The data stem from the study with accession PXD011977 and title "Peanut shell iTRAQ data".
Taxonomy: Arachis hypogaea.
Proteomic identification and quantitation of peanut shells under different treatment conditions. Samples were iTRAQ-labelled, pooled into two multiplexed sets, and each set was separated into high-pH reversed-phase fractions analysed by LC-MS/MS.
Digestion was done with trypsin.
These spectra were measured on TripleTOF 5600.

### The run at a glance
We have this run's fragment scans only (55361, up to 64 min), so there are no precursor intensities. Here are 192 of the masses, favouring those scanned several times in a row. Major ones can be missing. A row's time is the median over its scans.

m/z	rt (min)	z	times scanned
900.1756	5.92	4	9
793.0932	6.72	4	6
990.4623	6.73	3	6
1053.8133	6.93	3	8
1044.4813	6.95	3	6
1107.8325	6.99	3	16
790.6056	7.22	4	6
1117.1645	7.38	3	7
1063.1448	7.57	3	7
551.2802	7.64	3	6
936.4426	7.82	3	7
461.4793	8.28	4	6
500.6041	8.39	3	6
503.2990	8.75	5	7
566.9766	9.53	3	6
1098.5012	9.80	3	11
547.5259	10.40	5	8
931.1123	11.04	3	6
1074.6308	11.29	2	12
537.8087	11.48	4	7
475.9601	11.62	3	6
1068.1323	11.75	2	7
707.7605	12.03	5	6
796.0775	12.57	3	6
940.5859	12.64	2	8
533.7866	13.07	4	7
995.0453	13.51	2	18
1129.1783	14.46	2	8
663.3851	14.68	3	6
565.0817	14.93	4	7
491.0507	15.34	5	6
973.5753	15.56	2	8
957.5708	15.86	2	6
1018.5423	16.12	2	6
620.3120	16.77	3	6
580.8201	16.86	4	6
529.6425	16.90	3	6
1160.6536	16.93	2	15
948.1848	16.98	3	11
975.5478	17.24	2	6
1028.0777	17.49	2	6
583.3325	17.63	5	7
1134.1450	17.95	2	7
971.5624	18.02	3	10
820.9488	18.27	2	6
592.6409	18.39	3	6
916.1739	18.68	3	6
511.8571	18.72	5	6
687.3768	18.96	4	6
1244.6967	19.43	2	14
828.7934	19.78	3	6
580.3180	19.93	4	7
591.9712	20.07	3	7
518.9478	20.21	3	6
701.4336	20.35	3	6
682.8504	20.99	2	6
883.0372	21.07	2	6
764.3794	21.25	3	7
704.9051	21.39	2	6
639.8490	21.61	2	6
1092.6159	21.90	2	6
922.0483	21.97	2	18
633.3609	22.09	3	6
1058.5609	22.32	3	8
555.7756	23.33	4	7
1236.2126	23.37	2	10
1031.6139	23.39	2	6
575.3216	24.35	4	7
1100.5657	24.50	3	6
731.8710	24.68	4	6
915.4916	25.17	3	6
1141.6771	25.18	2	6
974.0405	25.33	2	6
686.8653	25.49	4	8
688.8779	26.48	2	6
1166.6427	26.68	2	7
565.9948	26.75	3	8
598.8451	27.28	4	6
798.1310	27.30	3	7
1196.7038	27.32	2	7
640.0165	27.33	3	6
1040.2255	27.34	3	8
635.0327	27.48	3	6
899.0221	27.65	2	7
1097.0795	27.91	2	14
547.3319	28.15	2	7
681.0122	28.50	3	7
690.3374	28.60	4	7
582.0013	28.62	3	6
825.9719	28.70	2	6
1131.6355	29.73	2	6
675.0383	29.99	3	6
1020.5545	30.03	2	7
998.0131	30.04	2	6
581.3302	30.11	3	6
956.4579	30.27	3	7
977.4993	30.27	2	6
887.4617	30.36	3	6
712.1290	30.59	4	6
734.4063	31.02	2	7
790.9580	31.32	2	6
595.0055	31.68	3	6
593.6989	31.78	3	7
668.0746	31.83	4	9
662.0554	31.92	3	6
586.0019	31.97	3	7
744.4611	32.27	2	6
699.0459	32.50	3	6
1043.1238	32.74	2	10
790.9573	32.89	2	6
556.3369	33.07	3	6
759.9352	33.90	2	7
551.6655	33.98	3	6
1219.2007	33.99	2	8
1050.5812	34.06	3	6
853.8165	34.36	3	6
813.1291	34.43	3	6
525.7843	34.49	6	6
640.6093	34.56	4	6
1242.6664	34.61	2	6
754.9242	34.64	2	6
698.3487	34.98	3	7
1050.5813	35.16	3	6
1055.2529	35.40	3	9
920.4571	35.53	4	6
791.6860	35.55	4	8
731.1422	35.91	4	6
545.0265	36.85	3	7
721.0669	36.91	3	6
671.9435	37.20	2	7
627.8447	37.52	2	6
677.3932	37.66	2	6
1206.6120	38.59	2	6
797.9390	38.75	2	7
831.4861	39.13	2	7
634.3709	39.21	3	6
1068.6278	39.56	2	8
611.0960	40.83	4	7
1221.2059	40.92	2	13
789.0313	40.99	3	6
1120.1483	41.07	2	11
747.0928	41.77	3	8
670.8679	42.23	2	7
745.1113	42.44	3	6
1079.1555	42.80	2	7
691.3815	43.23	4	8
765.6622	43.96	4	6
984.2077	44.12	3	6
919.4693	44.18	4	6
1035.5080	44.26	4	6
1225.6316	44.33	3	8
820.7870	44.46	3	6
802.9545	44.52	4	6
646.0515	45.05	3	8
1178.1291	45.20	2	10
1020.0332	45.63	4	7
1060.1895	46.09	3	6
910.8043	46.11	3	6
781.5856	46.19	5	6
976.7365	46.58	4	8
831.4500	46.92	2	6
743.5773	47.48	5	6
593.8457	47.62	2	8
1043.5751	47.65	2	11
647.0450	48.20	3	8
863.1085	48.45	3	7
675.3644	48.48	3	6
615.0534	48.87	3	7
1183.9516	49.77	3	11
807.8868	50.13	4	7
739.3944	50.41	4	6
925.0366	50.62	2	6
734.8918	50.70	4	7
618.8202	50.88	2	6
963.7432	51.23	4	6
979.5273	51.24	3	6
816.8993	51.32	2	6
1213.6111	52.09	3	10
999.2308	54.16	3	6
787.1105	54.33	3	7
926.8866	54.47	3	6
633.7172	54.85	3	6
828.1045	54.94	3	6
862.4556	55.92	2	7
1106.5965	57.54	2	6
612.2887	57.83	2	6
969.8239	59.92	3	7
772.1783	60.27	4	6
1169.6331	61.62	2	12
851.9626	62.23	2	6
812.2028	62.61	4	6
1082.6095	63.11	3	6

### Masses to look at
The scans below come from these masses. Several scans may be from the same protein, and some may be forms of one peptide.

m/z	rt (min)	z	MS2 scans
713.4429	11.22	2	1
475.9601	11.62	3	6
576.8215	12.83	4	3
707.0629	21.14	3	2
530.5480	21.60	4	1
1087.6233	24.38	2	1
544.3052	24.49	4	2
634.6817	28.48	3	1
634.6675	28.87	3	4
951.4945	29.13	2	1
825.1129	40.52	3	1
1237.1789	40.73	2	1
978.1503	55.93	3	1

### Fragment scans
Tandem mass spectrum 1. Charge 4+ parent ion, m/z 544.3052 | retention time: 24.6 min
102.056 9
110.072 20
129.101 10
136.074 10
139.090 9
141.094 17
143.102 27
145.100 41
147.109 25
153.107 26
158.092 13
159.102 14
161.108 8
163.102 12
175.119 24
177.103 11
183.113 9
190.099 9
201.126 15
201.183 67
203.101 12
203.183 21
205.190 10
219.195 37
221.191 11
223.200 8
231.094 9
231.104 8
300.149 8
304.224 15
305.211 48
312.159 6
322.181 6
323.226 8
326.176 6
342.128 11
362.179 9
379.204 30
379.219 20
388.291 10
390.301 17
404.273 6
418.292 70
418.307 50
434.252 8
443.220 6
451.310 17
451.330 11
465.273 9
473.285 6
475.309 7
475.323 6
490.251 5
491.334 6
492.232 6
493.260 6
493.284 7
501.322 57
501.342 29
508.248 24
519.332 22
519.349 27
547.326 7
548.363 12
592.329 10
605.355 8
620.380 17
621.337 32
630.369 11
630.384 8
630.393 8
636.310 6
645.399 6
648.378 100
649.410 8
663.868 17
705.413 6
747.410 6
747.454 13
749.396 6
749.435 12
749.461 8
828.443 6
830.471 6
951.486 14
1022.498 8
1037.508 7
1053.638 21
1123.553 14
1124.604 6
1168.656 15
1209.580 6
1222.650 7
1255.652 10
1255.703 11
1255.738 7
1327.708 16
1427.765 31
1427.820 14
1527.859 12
Top candidate: [iTRAQ8plex]-LTEVTASDK[iTRAQ8plex]LEGFR
P(correct): 0.99
Protein: Xaa-Pro aminopeptidase P (Ahy_B05g079414, A0A444Z9S5)
Ion assignments: 102.056 -> Imm-E, 158.092 -> y1-NH3, 175.119 -> y1, 305.211 -> intact tag, 362.179 -> y3-NH3, 379.204 -> y3, 390.301 -> a1, 418.292 -> b1, 501.342 -> b2-H2O, 508.248 -> y4, 519.349 -> b2, 621.337 -> y5, 630.384 -> b3-H2O, 648.378 -> b3, 663.868 -> y9++, 747.454 -> b4, 828.443 -> y12++, 1053.638 -> y6, 1168.656 -> y7, 1255.703 -> y8, 1427.765 -> y10

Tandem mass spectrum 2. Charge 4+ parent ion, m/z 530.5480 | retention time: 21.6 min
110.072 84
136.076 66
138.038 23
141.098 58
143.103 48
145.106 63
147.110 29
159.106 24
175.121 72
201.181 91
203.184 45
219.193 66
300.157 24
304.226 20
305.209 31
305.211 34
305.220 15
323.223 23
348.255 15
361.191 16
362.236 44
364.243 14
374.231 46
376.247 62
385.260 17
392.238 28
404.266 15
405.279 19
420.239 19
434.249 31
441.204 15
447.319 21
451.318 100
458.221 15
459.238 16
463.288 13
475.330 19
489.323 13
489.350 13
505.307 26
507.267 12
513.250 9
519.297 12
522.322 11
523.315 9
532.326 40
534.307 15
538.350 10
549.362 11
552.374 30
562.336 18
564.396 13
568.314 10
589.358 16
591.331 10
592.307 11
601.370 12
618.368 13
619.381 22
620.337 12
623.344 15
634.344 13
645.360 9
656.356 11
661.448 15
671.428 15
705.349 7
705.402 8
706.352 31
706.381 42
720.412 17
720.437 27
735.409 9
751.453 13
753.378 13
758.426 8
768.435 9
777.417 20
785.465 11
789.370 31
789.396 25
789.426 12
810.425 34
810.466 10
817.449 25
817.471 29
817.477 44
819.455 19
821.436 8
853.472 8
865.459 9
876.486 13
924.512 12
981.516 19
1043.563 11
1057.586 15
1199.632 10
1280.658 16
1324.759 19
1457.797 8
Top candidate: [iTRAQ8plex]-SAQDIALADLPPTHPIR
P(correct): 0.99
Protein: a variant or close relative of 14-3-3 domain-containing protein (Ahy_A07g033487, A0A445C9D4)
Ion assignments: 110.072 -> Imm-H, 175.121 -> y1, 364.243 -> a1, 385.260 -> y3, 392.238 -> b1, 434.249 -> y12+++, 463.288 -> b2, 522.322 -> y4, 591.331 -> b3, 706.381 -> b4, 720.412 -> y6, 817.471 -> y7, 819.455 -> b5, 1057.586 -> b8-NH3

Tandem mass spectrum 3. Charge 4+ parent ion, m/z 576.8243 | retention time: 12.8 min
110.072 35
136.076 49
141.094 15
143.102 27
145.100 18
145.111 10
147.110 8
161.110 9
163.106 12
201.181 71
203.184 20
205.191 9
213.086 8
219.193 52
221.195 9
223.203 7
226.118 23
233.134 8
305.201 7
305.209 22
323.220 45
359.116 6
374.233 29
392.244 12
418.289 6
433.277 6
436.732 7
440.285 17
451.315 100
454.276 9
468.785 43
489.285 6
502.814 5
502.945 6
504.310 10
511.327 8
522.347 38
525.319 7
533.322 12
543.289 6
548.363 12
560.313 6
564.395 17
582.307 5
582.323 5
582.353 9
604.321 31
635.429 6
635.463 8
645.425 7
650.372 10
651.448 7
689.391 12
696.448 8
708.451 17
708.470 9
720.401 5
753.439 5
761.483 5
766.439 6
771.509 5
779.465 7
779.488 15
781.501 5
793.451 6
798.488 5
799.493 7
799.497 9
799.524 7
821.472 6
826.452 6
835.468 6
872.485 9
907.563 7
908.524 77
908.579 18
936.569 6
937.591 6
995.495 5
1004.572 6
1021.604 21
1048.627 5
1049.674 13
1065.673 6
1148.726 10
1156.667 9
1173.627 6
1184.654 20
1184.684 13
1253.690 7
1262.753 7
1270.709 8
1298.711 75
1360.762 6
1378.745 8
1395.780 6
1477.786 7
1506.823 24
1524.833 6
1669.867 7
Top candidate: [iTRAQ8plex]-VRPAAHLVNDEYLAK[iTRAQ8plex]
P(correct): 0.99
Protein: Tyrosinase copper-binding domain-containing protein (Ahy_B10g101019, A0A444WYK0)
Ion assignments: 110.072 -> Imm-H, 136.076 -> Imm-Y, 305.209 -> intact tag, 359.116 -> internal NDE, 451.315 -> y1, 468.785 -> b6++, 502.945 -> b11+++, 522.347 -> y2, 525.319 -> b7++, 582.323 -> y13+++, 635.429 -> y3, 689.391 -> b10++, 771.509 -> a5, 781.501 -> b5-H2O, 798.488 -> y4, 799.497 -> b5, 826.452 -> b12-H2O++, 835.468 -> b12++, 936.569 -> b6, 1148.726 -> b8, 1262.753 -> b9, 1360.762 -> b10-NH3, 1506.823 -> b11, 1669.867 -> b12

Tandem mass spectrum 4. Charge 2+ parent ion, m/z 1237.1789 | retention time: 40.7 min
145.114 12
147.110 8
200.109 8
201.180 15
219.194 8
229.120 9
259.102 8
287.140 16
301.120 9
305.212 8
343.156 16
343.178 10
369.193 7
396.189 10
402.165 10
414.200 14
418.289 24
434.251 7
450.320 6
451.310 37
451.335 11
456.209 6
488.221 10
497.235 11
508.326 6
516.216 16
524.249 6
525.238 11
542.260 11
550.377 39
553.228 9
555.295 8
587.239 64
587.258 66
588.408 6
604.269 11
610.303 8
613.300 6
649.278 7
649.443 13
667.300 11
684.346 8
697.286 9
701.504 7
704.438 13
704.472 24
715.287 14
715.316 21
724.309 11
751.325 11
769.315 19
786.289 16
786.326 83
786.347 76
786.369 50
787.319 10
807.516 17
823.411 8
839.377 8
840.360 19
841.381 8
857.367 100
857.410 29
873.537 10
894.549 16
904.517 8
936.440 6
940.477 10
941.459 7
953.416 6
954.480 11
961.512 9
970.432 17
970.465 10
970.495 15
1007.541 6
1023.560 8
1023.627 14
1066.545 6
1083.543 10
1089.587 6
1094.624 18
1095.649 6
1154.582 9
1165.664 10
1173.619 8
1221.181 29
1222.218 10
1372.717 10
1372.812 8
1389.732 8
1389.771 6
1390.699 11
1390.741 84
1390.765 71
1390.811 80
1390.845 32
Top candidate: [Acetyl]-MLDNAQAAILPQAAESGTVVK[iTRAQ8plex]
P(correct): 0.99
Protein: Uncharacterized protein (Ahy_A08g037814, A0A445BS08)
Ion assignments: 287.140 -> b2, 305.212 -> intact tag, 343.156 -> internal LDN, 402.165 -> b3, 451.310 -> y1, 497.235 -> internal PQAAE, 516.216 -> b4, 550.377 -> y2, 587.258 -> b5, 649.443 -> y3, 697.286 -> b6-H2O, 715.316 -> b6, 769.315 -> b7-NH3, 786.347 -> b7, 807.516 -> y5, 839.377 -> b8-H2O, 840.360 -> b8-NH3, 857.367 -> b8, 894.549 -> y6, 953.416 -> b9-NH3, 970.465 -> b9, 1066.545 -> b10-NH3, 1083.543 -> b10, 1094.624 -> y8, 1165.664 -> y9, 1390.765 -> y11

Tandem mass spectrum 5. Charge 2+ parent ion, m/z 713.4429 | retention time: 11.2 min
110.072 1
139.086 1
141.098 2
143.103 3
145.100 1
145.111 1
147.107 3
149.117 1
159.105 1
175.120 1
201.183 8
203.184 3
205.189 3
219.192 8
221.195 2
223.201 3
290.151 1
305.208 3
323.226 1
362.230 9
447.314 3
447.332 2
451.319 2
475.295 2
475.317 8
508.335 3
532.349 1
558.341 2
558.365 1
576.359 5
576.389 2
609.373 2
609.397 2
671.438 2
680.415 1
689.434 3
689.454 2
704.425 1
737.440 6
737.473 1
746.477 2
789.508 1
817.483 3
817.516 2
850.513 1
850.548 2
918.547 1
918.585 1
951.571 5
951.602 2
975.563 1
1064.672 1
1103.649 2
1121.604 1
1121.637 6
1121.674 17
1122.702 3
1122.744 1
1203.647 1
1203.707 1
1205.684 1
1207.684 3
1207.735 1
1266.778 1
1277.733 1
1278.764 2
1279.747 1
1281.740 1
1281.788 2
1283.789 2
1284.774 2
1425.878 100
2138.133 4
Top candidate: [iTRAQ8plex]-GITLGATGK[iTRAQ8plex]
P(correct): 0.99
Protein: Uncharacterized protein (Ahy_A05g023777, A0A445D4P0)
Ion assignments: 305.208 -> intact tag, 362.230 -> b1, 447.332 -> a2, 451.319 -> y1, 475.317 -> b2, 508.335 -> y2, 558.365 -> b3-H2O, 576.359 -> b3, 609.397 -> y3, 671.438 -> b4-H2O, 680.415 -> y4, 689.454 -> b4, 704.425 -> precursor-H2O++, 737.440 -> y5, 746.477 -> b5, 789.508 -> a6, 817.516 -> b6, 850.513 -> y6, 918.547 -> b7, 951.571 -> y7, 975.563 -> b8, 1064.672 -> y8, 1425.878 -> precursor

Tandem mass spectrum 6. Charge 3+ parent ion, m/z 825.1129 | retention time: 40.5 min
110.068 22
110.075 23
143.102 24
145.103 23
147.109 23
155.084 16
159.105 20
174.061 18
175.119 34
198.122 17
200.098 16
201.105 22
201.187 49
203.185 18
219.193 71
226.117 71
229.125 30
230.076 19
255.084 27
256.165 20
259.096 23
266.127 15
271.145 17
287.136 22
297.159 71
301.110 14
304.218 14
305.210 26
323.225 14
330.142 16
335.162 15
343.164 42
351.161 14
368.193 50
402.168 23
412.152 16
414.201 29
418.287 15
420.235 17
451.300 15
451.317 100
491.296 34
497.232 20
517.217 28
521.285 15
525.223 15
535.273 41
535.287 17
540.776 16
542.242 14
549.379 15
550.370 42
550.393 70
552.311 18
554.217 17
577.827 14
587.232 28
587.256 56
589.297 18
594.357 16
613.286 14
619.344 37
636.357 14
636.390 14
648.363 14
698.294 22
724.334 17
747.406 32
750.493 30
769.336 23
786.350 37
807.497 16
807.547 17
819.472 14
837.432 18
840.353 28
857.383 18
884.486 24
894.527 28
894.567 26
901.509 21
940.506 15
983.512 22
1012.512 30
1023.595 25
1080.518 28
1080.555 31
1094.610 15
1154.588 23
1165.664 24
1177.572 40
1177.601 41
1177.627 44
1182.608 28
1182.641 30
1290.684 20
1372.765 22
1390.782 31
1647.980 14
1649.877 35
The same neutral mass as scan 4, at another charge and at about the same time. The peaks in common include that scan's b3, b5, b7, b8, y1, y6, y9 and y11.
Top candidate: [Acetyl]-MLDNAQAAILPQAAESGTVVK[iTRAQ8plex]
P(correct): 0.99
Protein: Uncharacterized protein (Ahy_A08g037814, A0A445BS08)
Ion assignments: 174.061 -> b1, 256.165 -> internal AAI, 368.193 -> internal PQAA, 402.168 -> b3, 414.201 -> internal LDNA, 451.317 -> y1, 497.232 -> internal PQAAE, 550.393 -> y2, 587.256 -> b5, 698.294 -> b6-NH3, 750.493 -> y4, 786.350 -> b7, 840.353 -> b8-NH3, 857.383 -> b8, 894.567 -> y6, 1023.595 -> y7, 1165.664 -> y9, 1372.765 -> y11-H2O, 1390.782 -> y11

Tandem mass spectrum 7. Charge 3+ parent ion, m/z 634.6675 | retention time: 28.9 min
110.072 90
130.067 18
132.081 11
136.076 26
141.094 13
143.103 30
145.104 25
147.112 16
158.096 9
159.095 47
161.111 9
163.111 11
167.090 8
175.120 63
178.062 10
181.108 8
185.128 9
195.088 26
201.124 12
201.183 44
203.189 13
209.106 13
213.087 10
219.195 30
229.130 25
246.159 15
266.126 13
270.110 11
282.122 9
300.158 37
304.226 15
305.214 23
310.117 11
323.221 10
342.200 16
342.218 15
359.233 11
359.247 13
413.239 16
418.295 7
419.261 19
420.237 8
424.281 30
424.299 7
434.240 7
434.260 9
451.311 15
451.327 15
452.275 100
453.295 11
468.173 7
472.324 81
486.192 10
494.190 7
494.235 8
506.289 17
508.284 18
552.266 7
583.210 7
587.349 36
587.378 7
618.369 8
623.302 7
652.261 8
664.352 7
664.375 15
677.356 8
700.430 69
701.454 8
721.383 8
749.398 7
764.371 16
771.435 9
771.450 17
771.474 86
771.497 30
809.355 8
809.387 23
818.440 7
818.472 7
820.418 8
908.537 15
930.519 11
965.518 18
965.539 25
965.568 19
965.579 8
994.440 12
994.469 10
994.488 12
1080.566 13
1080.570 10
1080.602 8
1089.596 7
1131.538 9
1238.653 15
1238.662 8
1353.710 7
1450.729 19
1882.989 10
Top candidate: [iTRAQ8plex]-FPN[Deamidated]GTN[Deamidated]GHALDILAR
P(correct): 0.98
Protein: Xaa-Pro aminopeptidase P (Ahy_B05g079414, A0A444Z9S5)
Ion assignments: 110.072 -> Imm-H, 175.120 -> y1, 181.108 -> internal HA-CO, 185.128 -> internal AL, 195.088 -> internal GH, 209.106 -> internal HA, 213.087 -> internal PN[Deamidated], 229.130 -> y2-NH3, 246.159 -> y2, 266.126 -> internal GHA, 270.110 -> internal PN[Deamidated]G, 300.158 -> internal ALD, 305.214 -> intact tag, 310.117 -> internal N[Deamidated]GH, 342.200 -> internal LDI, 342.218 -> y3-NH3, 359.247 -> y3, 413.239 -> internal ALDI, 424.281 -> a1, 452.275 -> b1, 472.324 -> y4, 587.349 -> y5, 664.352 -> b3, 700.430 -> y6, 721.383 -> b4, 771.474 -> y7, 820.418 -> b13-NH3++, 908.537 -> y8, 965.539 -> y9, 994.488 -> b7, 1080.570 -> y10, 1131.538 -> b8, 1238.653 -> y12, 1450.729 -> y14

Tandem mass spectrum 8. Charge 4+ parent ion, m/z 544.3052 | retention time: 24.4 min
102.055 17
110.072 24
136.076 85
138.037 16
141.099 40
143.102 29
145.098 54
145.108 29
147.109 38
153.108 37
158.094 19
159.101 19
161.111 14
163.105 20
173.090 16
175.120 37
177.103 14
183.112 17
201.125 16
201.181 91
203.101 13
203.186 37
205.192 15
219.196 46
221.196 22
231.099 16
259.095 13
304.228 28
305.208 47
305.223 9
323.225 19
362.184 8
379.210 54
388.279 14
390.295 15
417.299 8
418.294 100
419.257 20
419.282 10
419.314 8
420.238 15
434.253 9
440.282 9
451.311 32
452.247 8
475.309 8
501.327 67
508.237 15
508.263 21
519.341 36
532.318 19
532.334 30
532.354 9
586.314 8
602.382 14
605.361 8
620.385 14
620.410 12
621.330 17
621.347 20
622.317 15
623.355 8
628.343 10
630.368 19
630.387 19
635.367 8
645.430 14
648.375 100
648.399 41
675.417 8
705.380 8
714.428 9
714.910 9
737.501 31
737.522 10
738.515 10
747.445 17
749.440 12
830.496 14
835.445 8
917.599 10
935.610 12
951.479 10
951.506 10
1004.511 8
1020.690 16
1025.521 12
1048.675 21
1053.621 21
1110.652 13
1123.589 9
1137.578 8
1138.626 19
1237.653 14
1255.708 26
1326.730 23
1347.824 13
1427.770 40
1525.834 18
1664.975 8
Same precursor as scan 1 and at about the same time. The peaks in common include scan 1's b2, b4, y1, y3, y5, y6, y8 and y10.
Top candidate: [iTRAQ8plex]-LTEVTASDK[iTRAQ8plex]LEGFR
P(correct): 0.99
Protein: Xaa-Pro aminopeptidase P (Ahy_B05g079414, A0A444Z9S5)
Ion assignments: 102.055 -> Imm-E, 158.094 -> y1-NH3, 175.120 -> y1, 362.184 -> y3-NH3, 379.210 -> y3, 390.295 -> a1, 418.294 -> b1, 501.327 -> b2-H2O, 519.341 -> b2, 586.314 -> y13+++, 620.385 -> a3, 621.330 -> y5, 628.343 -> y8++, 630.368 -> b3-H2O, 635.367 -> internal SDK[iTRAQ8plex], 648.399 -> b3, 705.380 -> y10-H2O++, 747.445 -> b4, 830.496 -> b5-H2O, 1053.621 -> y6, 1237.653 -> y8-H2O, 1255.708 -> y8, 1326.730 -> y9, 1427.770 -> y10

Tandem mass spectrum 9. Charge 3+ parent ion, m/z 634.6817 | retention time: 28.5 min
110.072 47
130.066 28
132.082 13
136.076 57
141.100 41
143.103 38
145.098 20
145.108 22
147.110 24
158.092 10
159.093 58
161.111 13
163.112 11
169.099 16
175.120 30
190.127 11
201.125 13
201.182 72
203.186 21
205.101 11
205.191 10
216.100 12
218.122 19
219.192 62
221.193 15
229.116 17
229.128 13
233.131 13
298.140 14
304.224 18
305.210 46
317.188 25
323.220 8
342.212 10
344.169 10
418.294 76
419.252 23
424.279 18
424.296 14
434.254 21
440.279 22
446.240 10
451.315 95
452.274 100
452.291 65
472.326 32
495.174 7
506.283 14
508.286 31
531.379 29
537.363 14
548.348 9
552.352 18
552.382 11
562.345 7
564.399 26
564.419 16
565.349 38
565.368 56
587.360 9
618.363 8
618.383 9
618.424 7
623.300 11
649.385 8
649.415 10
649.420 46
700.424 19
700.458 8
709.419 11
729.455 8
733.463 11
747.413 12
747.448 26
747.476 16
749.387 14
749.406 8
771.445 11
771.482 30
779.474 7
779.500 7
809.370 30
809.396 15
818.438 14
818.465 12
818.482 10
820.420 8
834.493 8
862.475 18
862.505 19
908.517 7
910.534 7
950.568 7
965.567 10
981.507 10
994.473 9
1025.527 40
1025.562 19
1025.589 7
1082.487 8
Top candidate: [iTRAQ8plex]-FPNGTN[Deamidated]GHALDILAR selected as M+1
P(correct): 0.60
Not ruled out: [iTRAQ8plex]-FPNGTNGHALDILAR selected as M+2 (0.15); [iTRAQ8plex]-FPN[Deamidated]GTNGHALDILAR selected as M+1 (0.15)
Protein: Xaa-Pro aminopeptidase P (Ahy_B05g079414, A0A444Z9S5)
Ion assignments (top candidate): 110.072 -> Imm-H, 158.092 -> y1-NH3, 175.120 -> y1, 229.128 -> y2-NH3, 342.212 -> y3-NH3, 424.279 -> a1, 452.274 -> b1, 472.326 -> y4, 587.360 -> y5, 700.424 -> y6, 771.482 -> y7, 908.517 -> y8, 965.567 -> y9

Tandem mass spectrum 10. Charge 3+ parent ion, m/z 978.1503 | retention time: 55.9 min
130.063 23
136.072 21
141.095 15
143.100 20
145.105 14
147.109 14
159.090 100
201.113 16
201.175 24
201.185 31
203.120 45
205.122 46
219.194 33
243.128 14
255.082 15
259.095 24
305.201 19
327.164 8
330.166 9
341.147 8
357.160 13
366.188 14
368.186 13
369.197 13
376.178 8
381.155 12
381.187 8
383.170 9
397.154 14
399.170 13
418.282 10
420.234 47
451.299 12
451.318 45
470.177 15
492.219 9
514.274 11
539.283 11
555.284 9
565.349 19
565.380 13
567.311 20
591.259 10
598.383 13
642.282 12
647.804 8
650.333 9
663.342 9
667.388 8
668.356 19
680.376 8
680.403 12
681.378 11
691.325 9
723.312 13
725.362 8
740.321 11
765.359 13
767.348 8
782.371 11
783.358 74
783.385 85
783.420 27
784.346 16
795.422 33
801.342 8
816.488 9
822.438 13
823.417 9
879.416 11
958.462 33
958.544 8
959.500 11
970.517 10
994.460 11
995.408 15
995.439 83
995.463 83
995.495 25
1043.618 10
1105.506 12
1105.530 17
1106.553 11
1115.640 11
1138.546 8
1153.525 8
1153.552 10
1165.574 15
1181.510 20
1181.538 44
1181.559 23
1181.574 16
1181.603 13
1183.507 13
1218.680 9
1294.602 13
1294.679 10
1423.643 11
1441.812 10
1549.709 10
Top candidate: [iTRAQ8plex]-DFTDPDWLESGFLFYDDNK[iTRAQ8plex]
P(correct): 0.99
Protein: Tyrosinase copper-binding domain-containing protein (Ahy_B10g101019, A0A444WYK0)
Ion assignments: 159.090 -> Imm-W, 330.166 -> internal LES, 420.234 -> b1, 451.318 -> y1, 567.311 -> b2, 650.333 -> b3-H2O, 668.356 -> b3, 680.376 -> y3, 765.359 -> b4-H2O, 783.385 -> b4, 795.422 -> y4, 958.462 -> y5, 995.463 -> b6, 1105.530 -> y6, 1181.538 -> b7, 1294.602 -> b8, 1423.643 -> b9, 1549.709 -> b11-H2O

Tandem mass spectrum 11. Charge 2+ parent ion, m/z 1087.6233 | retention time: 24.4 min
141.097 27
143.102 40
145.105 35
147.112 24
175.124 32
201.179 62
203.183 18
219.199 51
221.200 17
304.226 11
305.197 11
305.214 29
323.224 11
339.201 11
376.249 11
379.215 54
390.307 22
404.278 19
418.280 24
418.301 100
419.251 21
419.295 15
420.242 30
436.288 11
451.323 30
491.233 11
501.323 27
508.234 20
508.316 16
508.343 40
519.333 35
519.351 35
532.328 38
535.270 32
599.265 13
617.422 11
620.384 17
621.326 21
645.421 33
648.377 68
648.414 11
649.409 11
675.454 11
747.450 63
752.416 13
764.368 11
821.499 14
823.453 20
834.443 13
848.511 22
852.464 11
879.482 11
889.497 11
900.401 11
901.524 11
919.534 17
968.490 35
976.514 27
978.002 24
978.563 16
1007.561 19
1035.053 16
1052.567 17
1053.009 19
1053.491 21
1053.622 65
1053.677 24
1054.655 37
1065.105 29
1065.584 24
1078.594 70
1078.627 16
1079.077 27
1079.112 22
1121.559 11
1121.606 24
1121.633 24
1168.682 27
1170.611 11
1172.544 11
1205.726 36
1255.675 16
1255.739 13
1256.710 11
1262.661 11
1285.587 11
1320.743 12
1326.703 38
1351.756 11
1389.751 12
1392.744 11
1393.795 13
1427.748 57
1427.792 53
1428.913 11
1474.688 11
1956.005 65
Same neutral mass as scan 1, in a different charge state and at about the same time. Shared peaks include scan 1's b3, b4, y1, y3, y5, y6, y7 and y10.
Top candidate: [iTRAQ8plex]-LTEVTASDK[iTRAQ8plex]LEGFR
P(correct): 0.99
Protein: Xaa-Pro aminopeptidase P (Ahy_B05g079414, A0A444Z9S5)
Ion assignments: 175.124 -> y1, 305.214 -> intact tag, 379.215 -> y3, 390.307 -> a1, 418.301 -> b1, 491.233 -> y4-NH3, 519.351 -> b2, 620.384 -> a3, 621.326 -> y5, 648.377 -> b3, 747.450 -> b4, 848.511 -> b5, 889.497 -> b11-H2O++, 901.524 -> b6-H2O, 919.534 -> b6, 1053.622 -> y6, 1078.627 -> precursor-H2O++, 1079.112 -> precursor-NH3++, 1121.606 -> b8, 1168.682 -> y7, 1255.675 -> y8, 1427.792 -> y10

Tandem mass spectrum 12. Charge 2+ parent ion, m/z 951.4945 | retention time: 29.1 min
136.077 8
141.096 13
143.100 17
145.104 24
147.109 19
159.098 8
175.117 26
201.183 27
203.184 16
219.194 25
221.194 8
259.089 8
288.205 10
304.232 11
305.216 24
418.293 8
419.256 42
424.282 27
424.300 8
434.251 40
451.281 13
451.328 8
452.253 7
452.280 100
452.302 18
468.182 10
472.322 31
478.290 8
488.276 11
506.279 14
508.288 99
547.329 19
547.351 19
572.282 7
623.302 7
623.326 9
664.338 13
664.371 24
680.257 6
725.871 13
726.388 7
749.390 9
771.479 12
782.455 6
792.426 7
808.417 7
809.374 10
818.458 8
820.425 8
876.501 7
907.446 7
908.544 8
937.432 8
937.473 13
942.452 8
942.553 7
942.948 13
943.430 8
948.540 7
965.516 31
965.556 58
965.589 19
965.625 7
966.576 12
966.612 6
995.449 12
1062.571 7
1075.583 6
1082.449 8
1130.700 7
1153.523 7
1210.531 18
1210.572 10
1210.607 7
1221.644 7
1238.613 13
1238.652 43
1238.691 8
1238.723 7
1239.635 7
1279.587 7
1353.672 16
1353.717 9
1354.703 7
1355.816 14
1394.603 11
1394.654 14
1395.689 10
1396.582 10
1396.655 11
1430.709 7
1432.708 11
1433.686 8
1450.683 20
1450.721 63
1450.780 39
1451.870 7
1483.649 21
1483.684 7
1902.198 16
The same neutral mass as scan 7, at another charge and at about the same time. The peaks in common include that scan's b1, y1, y4, y7, y8, y9, y12 and y14.
Top candidate: [iTRAQ8plex]-FPN[Deamidated]GTN[Deamidated]GHALDILAR
P(correct): 0.98
Protein: Xaa-Pro aminopeptidase P (Ahy_B05g079414, A0A444Z9S5)
Ion assignments: 175.117 -> y1, 305.216 -> intact tag, 424.282 -> a1, 452.280 -> b1, 472.322 -> y4, 664.371 -> b3, 725.871 -> y14++, 771.479 -> y7, 820.425 -> b13-NH3++, 908.544 -> y8, 937.473 -> b6, 948.540 -> y9-NH3, 965.556 -> y9, 1062.571 -> y10-H2O, 1221.644 -> y12-NH3, 1238.652 -> y12, 1353.672 -> y13, 1430.709 -> b11, 1432.708 -> y14-H2O, 1433.686 -> y14-NH3, 1450.721 -> y14

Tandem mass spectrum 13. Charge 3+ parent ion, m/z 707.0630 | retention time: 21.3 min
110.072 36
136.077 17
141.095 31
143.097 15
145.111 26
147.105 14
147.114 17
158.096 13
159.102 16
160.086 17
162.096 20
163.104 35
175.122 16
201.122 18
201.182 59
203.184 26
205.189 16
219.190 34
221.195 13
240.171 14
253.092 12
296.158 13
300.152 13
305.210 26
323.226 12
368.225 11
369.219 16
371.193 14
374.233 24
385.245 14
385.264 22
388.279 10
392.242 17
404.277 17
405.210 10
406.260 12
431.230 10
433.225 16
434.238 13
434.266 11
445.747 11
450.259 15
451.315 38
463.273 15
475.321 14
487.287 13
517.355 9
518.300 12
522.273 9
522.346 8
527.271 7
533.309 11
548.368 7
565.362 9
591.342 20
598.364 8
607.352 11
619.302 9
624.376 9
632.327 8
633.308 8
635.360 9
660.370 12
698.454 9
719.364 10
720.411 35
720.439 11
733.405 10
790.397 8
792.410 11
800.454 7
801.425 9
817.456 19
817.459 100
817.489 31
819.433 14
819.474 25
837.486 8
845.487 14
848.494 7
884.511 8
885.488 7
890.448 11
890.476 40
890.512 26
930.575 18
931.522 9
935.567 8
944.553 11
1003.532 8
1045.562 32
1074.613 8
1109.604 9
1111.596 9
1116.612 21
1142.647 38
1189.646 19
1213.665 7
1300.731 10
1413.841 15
Same neutral mass as scan 2, at another charge and at about the same time. Recurring here: scan 2's b1, b3, y1, y6 and y7.
Top candidate: [iTRAQ8plex]-SAQDIALADLPPTHPIR
P(correct): 0.99
Protein: a variant or close relative of 14-3-3 domain-containing protein (Ahy_A07g033487, A0A445C9D4)
Ion assignments: 110.072 -> Imm-H, 175.122 -> y1, 296.158 -> internal PPT, 300.152 -> internal DIA, 305.210 -> intact tag, 368.225 -> y3-NH3, 371.193 -> internal ALAD, 392.242 -> b1, 463.273 -> b2, 591.342 -> b3, 720.411 -> y6, 800.454 -> y7-NH3, 801.425 -> b5-H2O, 817.459 -> y7, 890.476 -> b6, 1045.562 -> y9, 1074.613 -> b8, 1116.612 -> y10, 1189.646 -> b9, 1300.731 -> y12, 1413.841 -> y13

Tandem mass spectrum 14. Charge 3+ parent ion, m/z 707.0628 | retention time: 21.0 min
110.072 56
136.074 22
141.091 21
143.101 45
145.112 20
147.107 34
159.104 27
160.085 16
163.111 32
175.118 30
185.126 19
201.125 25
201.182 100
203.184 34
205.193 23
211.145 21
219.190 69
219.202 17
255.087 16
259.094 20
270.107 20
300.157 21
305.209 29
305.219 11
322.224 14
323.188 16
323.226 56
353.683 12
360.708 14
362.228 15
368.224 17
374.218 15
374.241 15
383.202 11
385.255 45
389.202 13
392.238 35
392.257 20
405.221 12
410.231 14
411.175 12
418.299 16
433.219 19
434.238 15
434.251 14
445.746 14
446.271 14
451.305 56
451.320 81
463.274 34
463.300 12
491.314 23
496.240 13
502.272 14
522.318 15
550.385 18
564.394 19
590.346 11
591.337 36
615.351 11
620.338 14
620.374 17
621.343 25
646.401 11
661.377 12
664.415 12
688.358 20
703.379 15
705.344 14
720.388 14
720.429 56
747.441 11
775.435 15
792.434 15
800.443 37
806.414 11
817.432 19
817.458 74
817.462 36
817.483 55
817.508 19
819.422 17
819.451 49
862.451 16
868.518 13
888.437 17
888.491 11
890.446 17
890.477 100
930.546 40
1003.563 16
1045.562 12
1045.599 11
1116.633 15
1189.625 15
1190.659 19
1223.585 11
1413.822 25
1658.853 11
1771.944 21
Same precursor as scan 13 and at about the same time. The peaks in common include that scan's b3, b6, b9, y1, y7, y9, y10 and y13.
Top candidate: [iTRAQ8plex]-SAQDIALADLPPTHPIR
P(correct): 0.99
Protein: a variant or close relative of 14-3-3 domain-containing protein (Ahy_A07g033487, A0A445C9D4)
Ion assignments: 110.072 -> Imm-H, 175.118 -> y1, 305.209 -> intact tag, 360.708 -> y6++, 368.224 -> y3-NH3, 385.255 -> y3, 392.238 -> b1, 433.219 -> internal PPTH, 463.274 -> b2, 522.318 -> y4, 591.337 -> b3, 615.351 -> y11++, 688.358 -> b4-H2O, 703.379 -> y6-NH3, 720.429 -> y6, 800.443 -> y7-NH3, 817.462 -> y7, 819.451 -> b5, 890.477 -> b6, 930.546 -> y8, 1003.563 -> b7, 1045.562 -> y9, 1116.633 -> y10, 1189.625 -> b9, 1413.822 -> y13

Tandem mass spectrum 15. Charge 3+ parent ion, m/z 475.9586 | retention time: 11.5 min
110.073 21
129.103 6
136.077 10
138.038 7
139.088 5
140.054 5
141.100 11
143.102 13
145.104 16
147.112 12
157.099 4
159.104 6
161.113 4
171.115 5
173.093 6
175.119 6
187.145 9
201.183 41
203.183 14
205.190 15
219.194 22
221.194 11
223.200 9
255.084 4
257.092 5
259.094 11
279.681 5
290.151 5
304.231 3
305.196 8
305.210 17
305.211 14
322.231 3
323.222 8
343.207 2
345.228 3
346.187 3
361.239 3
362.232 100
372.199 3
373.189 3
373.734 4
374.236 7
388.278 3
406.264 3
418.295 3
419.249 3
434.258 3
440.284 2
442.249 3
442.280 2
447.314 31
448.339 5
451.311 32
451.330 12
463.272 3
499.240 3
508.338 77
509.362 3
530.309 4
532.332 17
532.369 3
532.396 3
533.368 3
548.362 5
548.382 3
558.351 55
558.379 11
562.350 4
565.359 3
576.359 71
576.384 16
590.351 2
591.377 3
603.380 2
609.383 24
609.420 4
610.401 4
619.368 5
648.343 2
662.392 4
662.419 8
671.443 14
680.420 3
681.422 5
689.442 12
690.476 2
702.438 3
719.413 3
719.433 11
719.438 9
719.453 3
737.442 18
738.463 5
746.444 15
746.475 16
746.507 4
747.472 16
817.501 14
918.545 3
The same neutral mass as scan 5, at another charge and at about the same time. Recurring here: that scan's b5, b6, b7, y1, y2, y3, y4 and y5.
Top candidate: [iTRAQ8plex]-GITLGATGK[iTRAQ8plex]
P(correct): 0.99
Protein: Uncharacterized protein (Ahy_A05g023777, A0A445D4P0)
Ion assignments: 173.093 -> internal AT, 305.196 -> y3++, 305.210 -> intact tag, 362.232 -> b1, 447.314 -> a2, 451.311 -> y1, 508.338 -> y2, 548.362 -> a3, 558.351 -> b3-H2O, 576.359 -> b3, 591.377 -> y3-H2O, 609.383 -> y3, 662.419 -> y4-H2O, 671.443 -> b4-H2O, 680.420 -> y4, 689.442 -> b4, 719.433 -> y5-H2O, 737.442 -> y5, 746.475 -> b5, 817.501 -> b6, 918.545 -> b7

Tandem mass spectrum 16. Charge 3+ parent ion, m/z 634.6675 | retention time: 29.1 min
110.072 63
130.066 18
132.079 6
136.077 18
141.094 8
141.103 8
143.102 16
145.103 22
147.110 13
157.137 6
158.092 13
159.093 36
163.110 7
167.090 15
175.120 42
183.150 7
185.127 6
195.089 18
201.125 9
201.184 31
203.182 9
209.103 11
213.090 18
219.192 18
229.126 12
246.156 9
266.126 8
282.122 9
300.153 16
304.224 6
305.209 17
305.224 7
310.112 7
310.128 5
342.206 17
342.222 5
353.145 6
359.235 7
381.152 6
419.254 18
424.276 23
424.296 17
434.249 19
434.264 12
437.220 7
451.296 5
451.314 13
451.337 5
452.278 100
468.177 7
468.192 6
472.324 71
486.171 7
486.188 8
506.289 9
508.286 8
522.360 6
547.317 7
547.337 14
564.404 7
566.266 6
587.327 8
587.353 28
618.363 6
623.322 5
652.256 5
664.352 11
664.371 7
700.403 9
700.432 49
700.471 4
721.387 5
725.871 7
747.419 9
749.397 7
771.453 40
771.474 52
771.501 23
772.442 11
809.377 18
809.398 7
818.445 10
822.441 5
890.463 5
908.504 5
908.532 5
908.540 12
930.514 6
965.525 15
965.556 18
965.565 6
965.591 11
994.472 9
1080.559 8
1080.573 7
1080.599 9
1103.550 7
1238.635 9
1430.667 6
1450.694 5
Same precursor as scan 7 and at about the same time. Recurring here: scan 7's y4, y5, y6, y7, y8, y9, y10 and y12.
Top candidate: [iTRAQ8plex]-FPN[Deamidated]GTN[Deamidated]GHALDILAR
P(correct): 0.95
Protein: Xaa-Pro aminopeptidase P (Ahy_B05g079414, A0A444Z9S5)
Ion assignments: 110.072 -> Imm-H, 158.092 -> y1-NH3, 175.120 -> y1, 229.126 -> y2-NH3, 246.156 -> y2, 266.126 -> internal GHA, 300.153 -> internal ALD, 305.209 -> intact tag, 310.112 -> internal N[Deamidated]GH, 342.206 -> y6-NH3++, 359.235 -> y3, 381.152 -> internal N[Deamidated]GHA, 452.278 -> b1, 472.324 -> y4, 566.266 -> b8++, 587.353 -> y5, 664.352 -> b3, 700.432 -> y6, 721.387 -> b4, 725.871 -> y14++, 771.474 -> y7, 822.441 -> b5, 908.532 -> y8, 965.556 -> y9, 994.472 -> b7, 1080.573 -> y10, 1238.635 -> y12, 1430.667 -> b11

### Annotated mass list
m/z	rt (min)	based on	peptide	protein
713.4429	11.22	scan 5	[iTRAQ8plex]-GITLGATGK[iTRAQ8plex]	Uncharacterized protein (A0A445D4P0)
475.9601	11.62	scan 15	[iTRAQ8plex]-GITLGATGK[iTRAQ8plex]	Uncharacterized protein (A0A445D4P0)
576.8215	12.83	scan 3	[iTRAQ8plex]-VRPAAHLVNDEYLAK[iTRAQ8plex]	Tyrosinase copper-binding domain-containing protein (A0A444WYK0)
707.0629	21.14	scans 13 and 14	[iTRAQ8plex]-SAQDIALADLPPTHPIR	a variant or close relative of 14-3-3 domain-containing protein (A0A445C9D4)
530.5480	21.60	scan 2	[iTRAQ8plex]-SAQDIALADLPPTHPIR	a variant or close relative of 14-3-3 domain-containing protein (A0A445C9D4)
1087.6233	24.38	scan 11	[iTRAQ8plex]-LTEVTASDK[iTRAQ8plex]LEGFR	Xaa-Pro aminopeptidase P (A0A444Z9S5)
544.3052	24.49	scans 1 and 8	[iTRAQ8plex]-LTEVTASDK[iTRAQ8plex]LEGFR	Xaa-Pro aminopeptidase P (A0A444Z9S5)
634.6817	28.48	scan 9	[iTRAQ8plex]-FPNGTN[Deamidated]GHALDILAR selected as M+1 (uncertain)	Xaa-Pro aminopeptidase P (A0A444Z9S5)
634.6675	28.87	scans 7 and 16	[iTRAQ8plex]-FPN[Deamidated]GTN[Deamidated]GHALDILAR	Xaa-Pro aminopeptidase P (A0A444Z9S5)
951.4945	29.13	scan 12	[iTRAQ8plex]-FPN[Deamidated]GTN[Deamidated]GHALDILAR	Xaa-Pro aminopeptidase P (A0A444Z9S5)
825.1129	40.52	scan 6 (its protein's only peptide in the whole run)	[Acetyl]-MLDNAQAAILPQAAESGTVVK[iTRAQ8plex]	Uncharacterized protein (A0A445BS08) (rests on one peptide)
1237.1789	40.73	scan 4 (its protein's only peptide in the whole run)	[Acetyl]-MLDNAQAAILPQAAESGTVVK[iTRAQ8plex]	Uncharacterized protein (A0A445BS08) (rests on one peptide)
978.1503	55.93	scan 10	[iTRAQ8plex]-DFTDPDWLESGFLFYDDNK[iTRAQ8plex]	Tyrosinase copper-binding domain-containing protein (A0A444WYK0)

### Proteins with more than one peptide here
- Scans 1, 7, 8, 9, 11, 12 and 16: 2 peptides of Xaa-Pro aminopeptidase P (Ahy_B05g079414, A0A444Z9S5). These scans cover residues 398-411 and 520-534 of its 679 residues.
- Scans 3 and 10: 2 peptides of Tyrosinase copper-binding domain-containing protein (Ahy_B10g101019, A0A444WYK0). These scans cover residues 1001-1015 and 1244-1262 of its 1456 residues.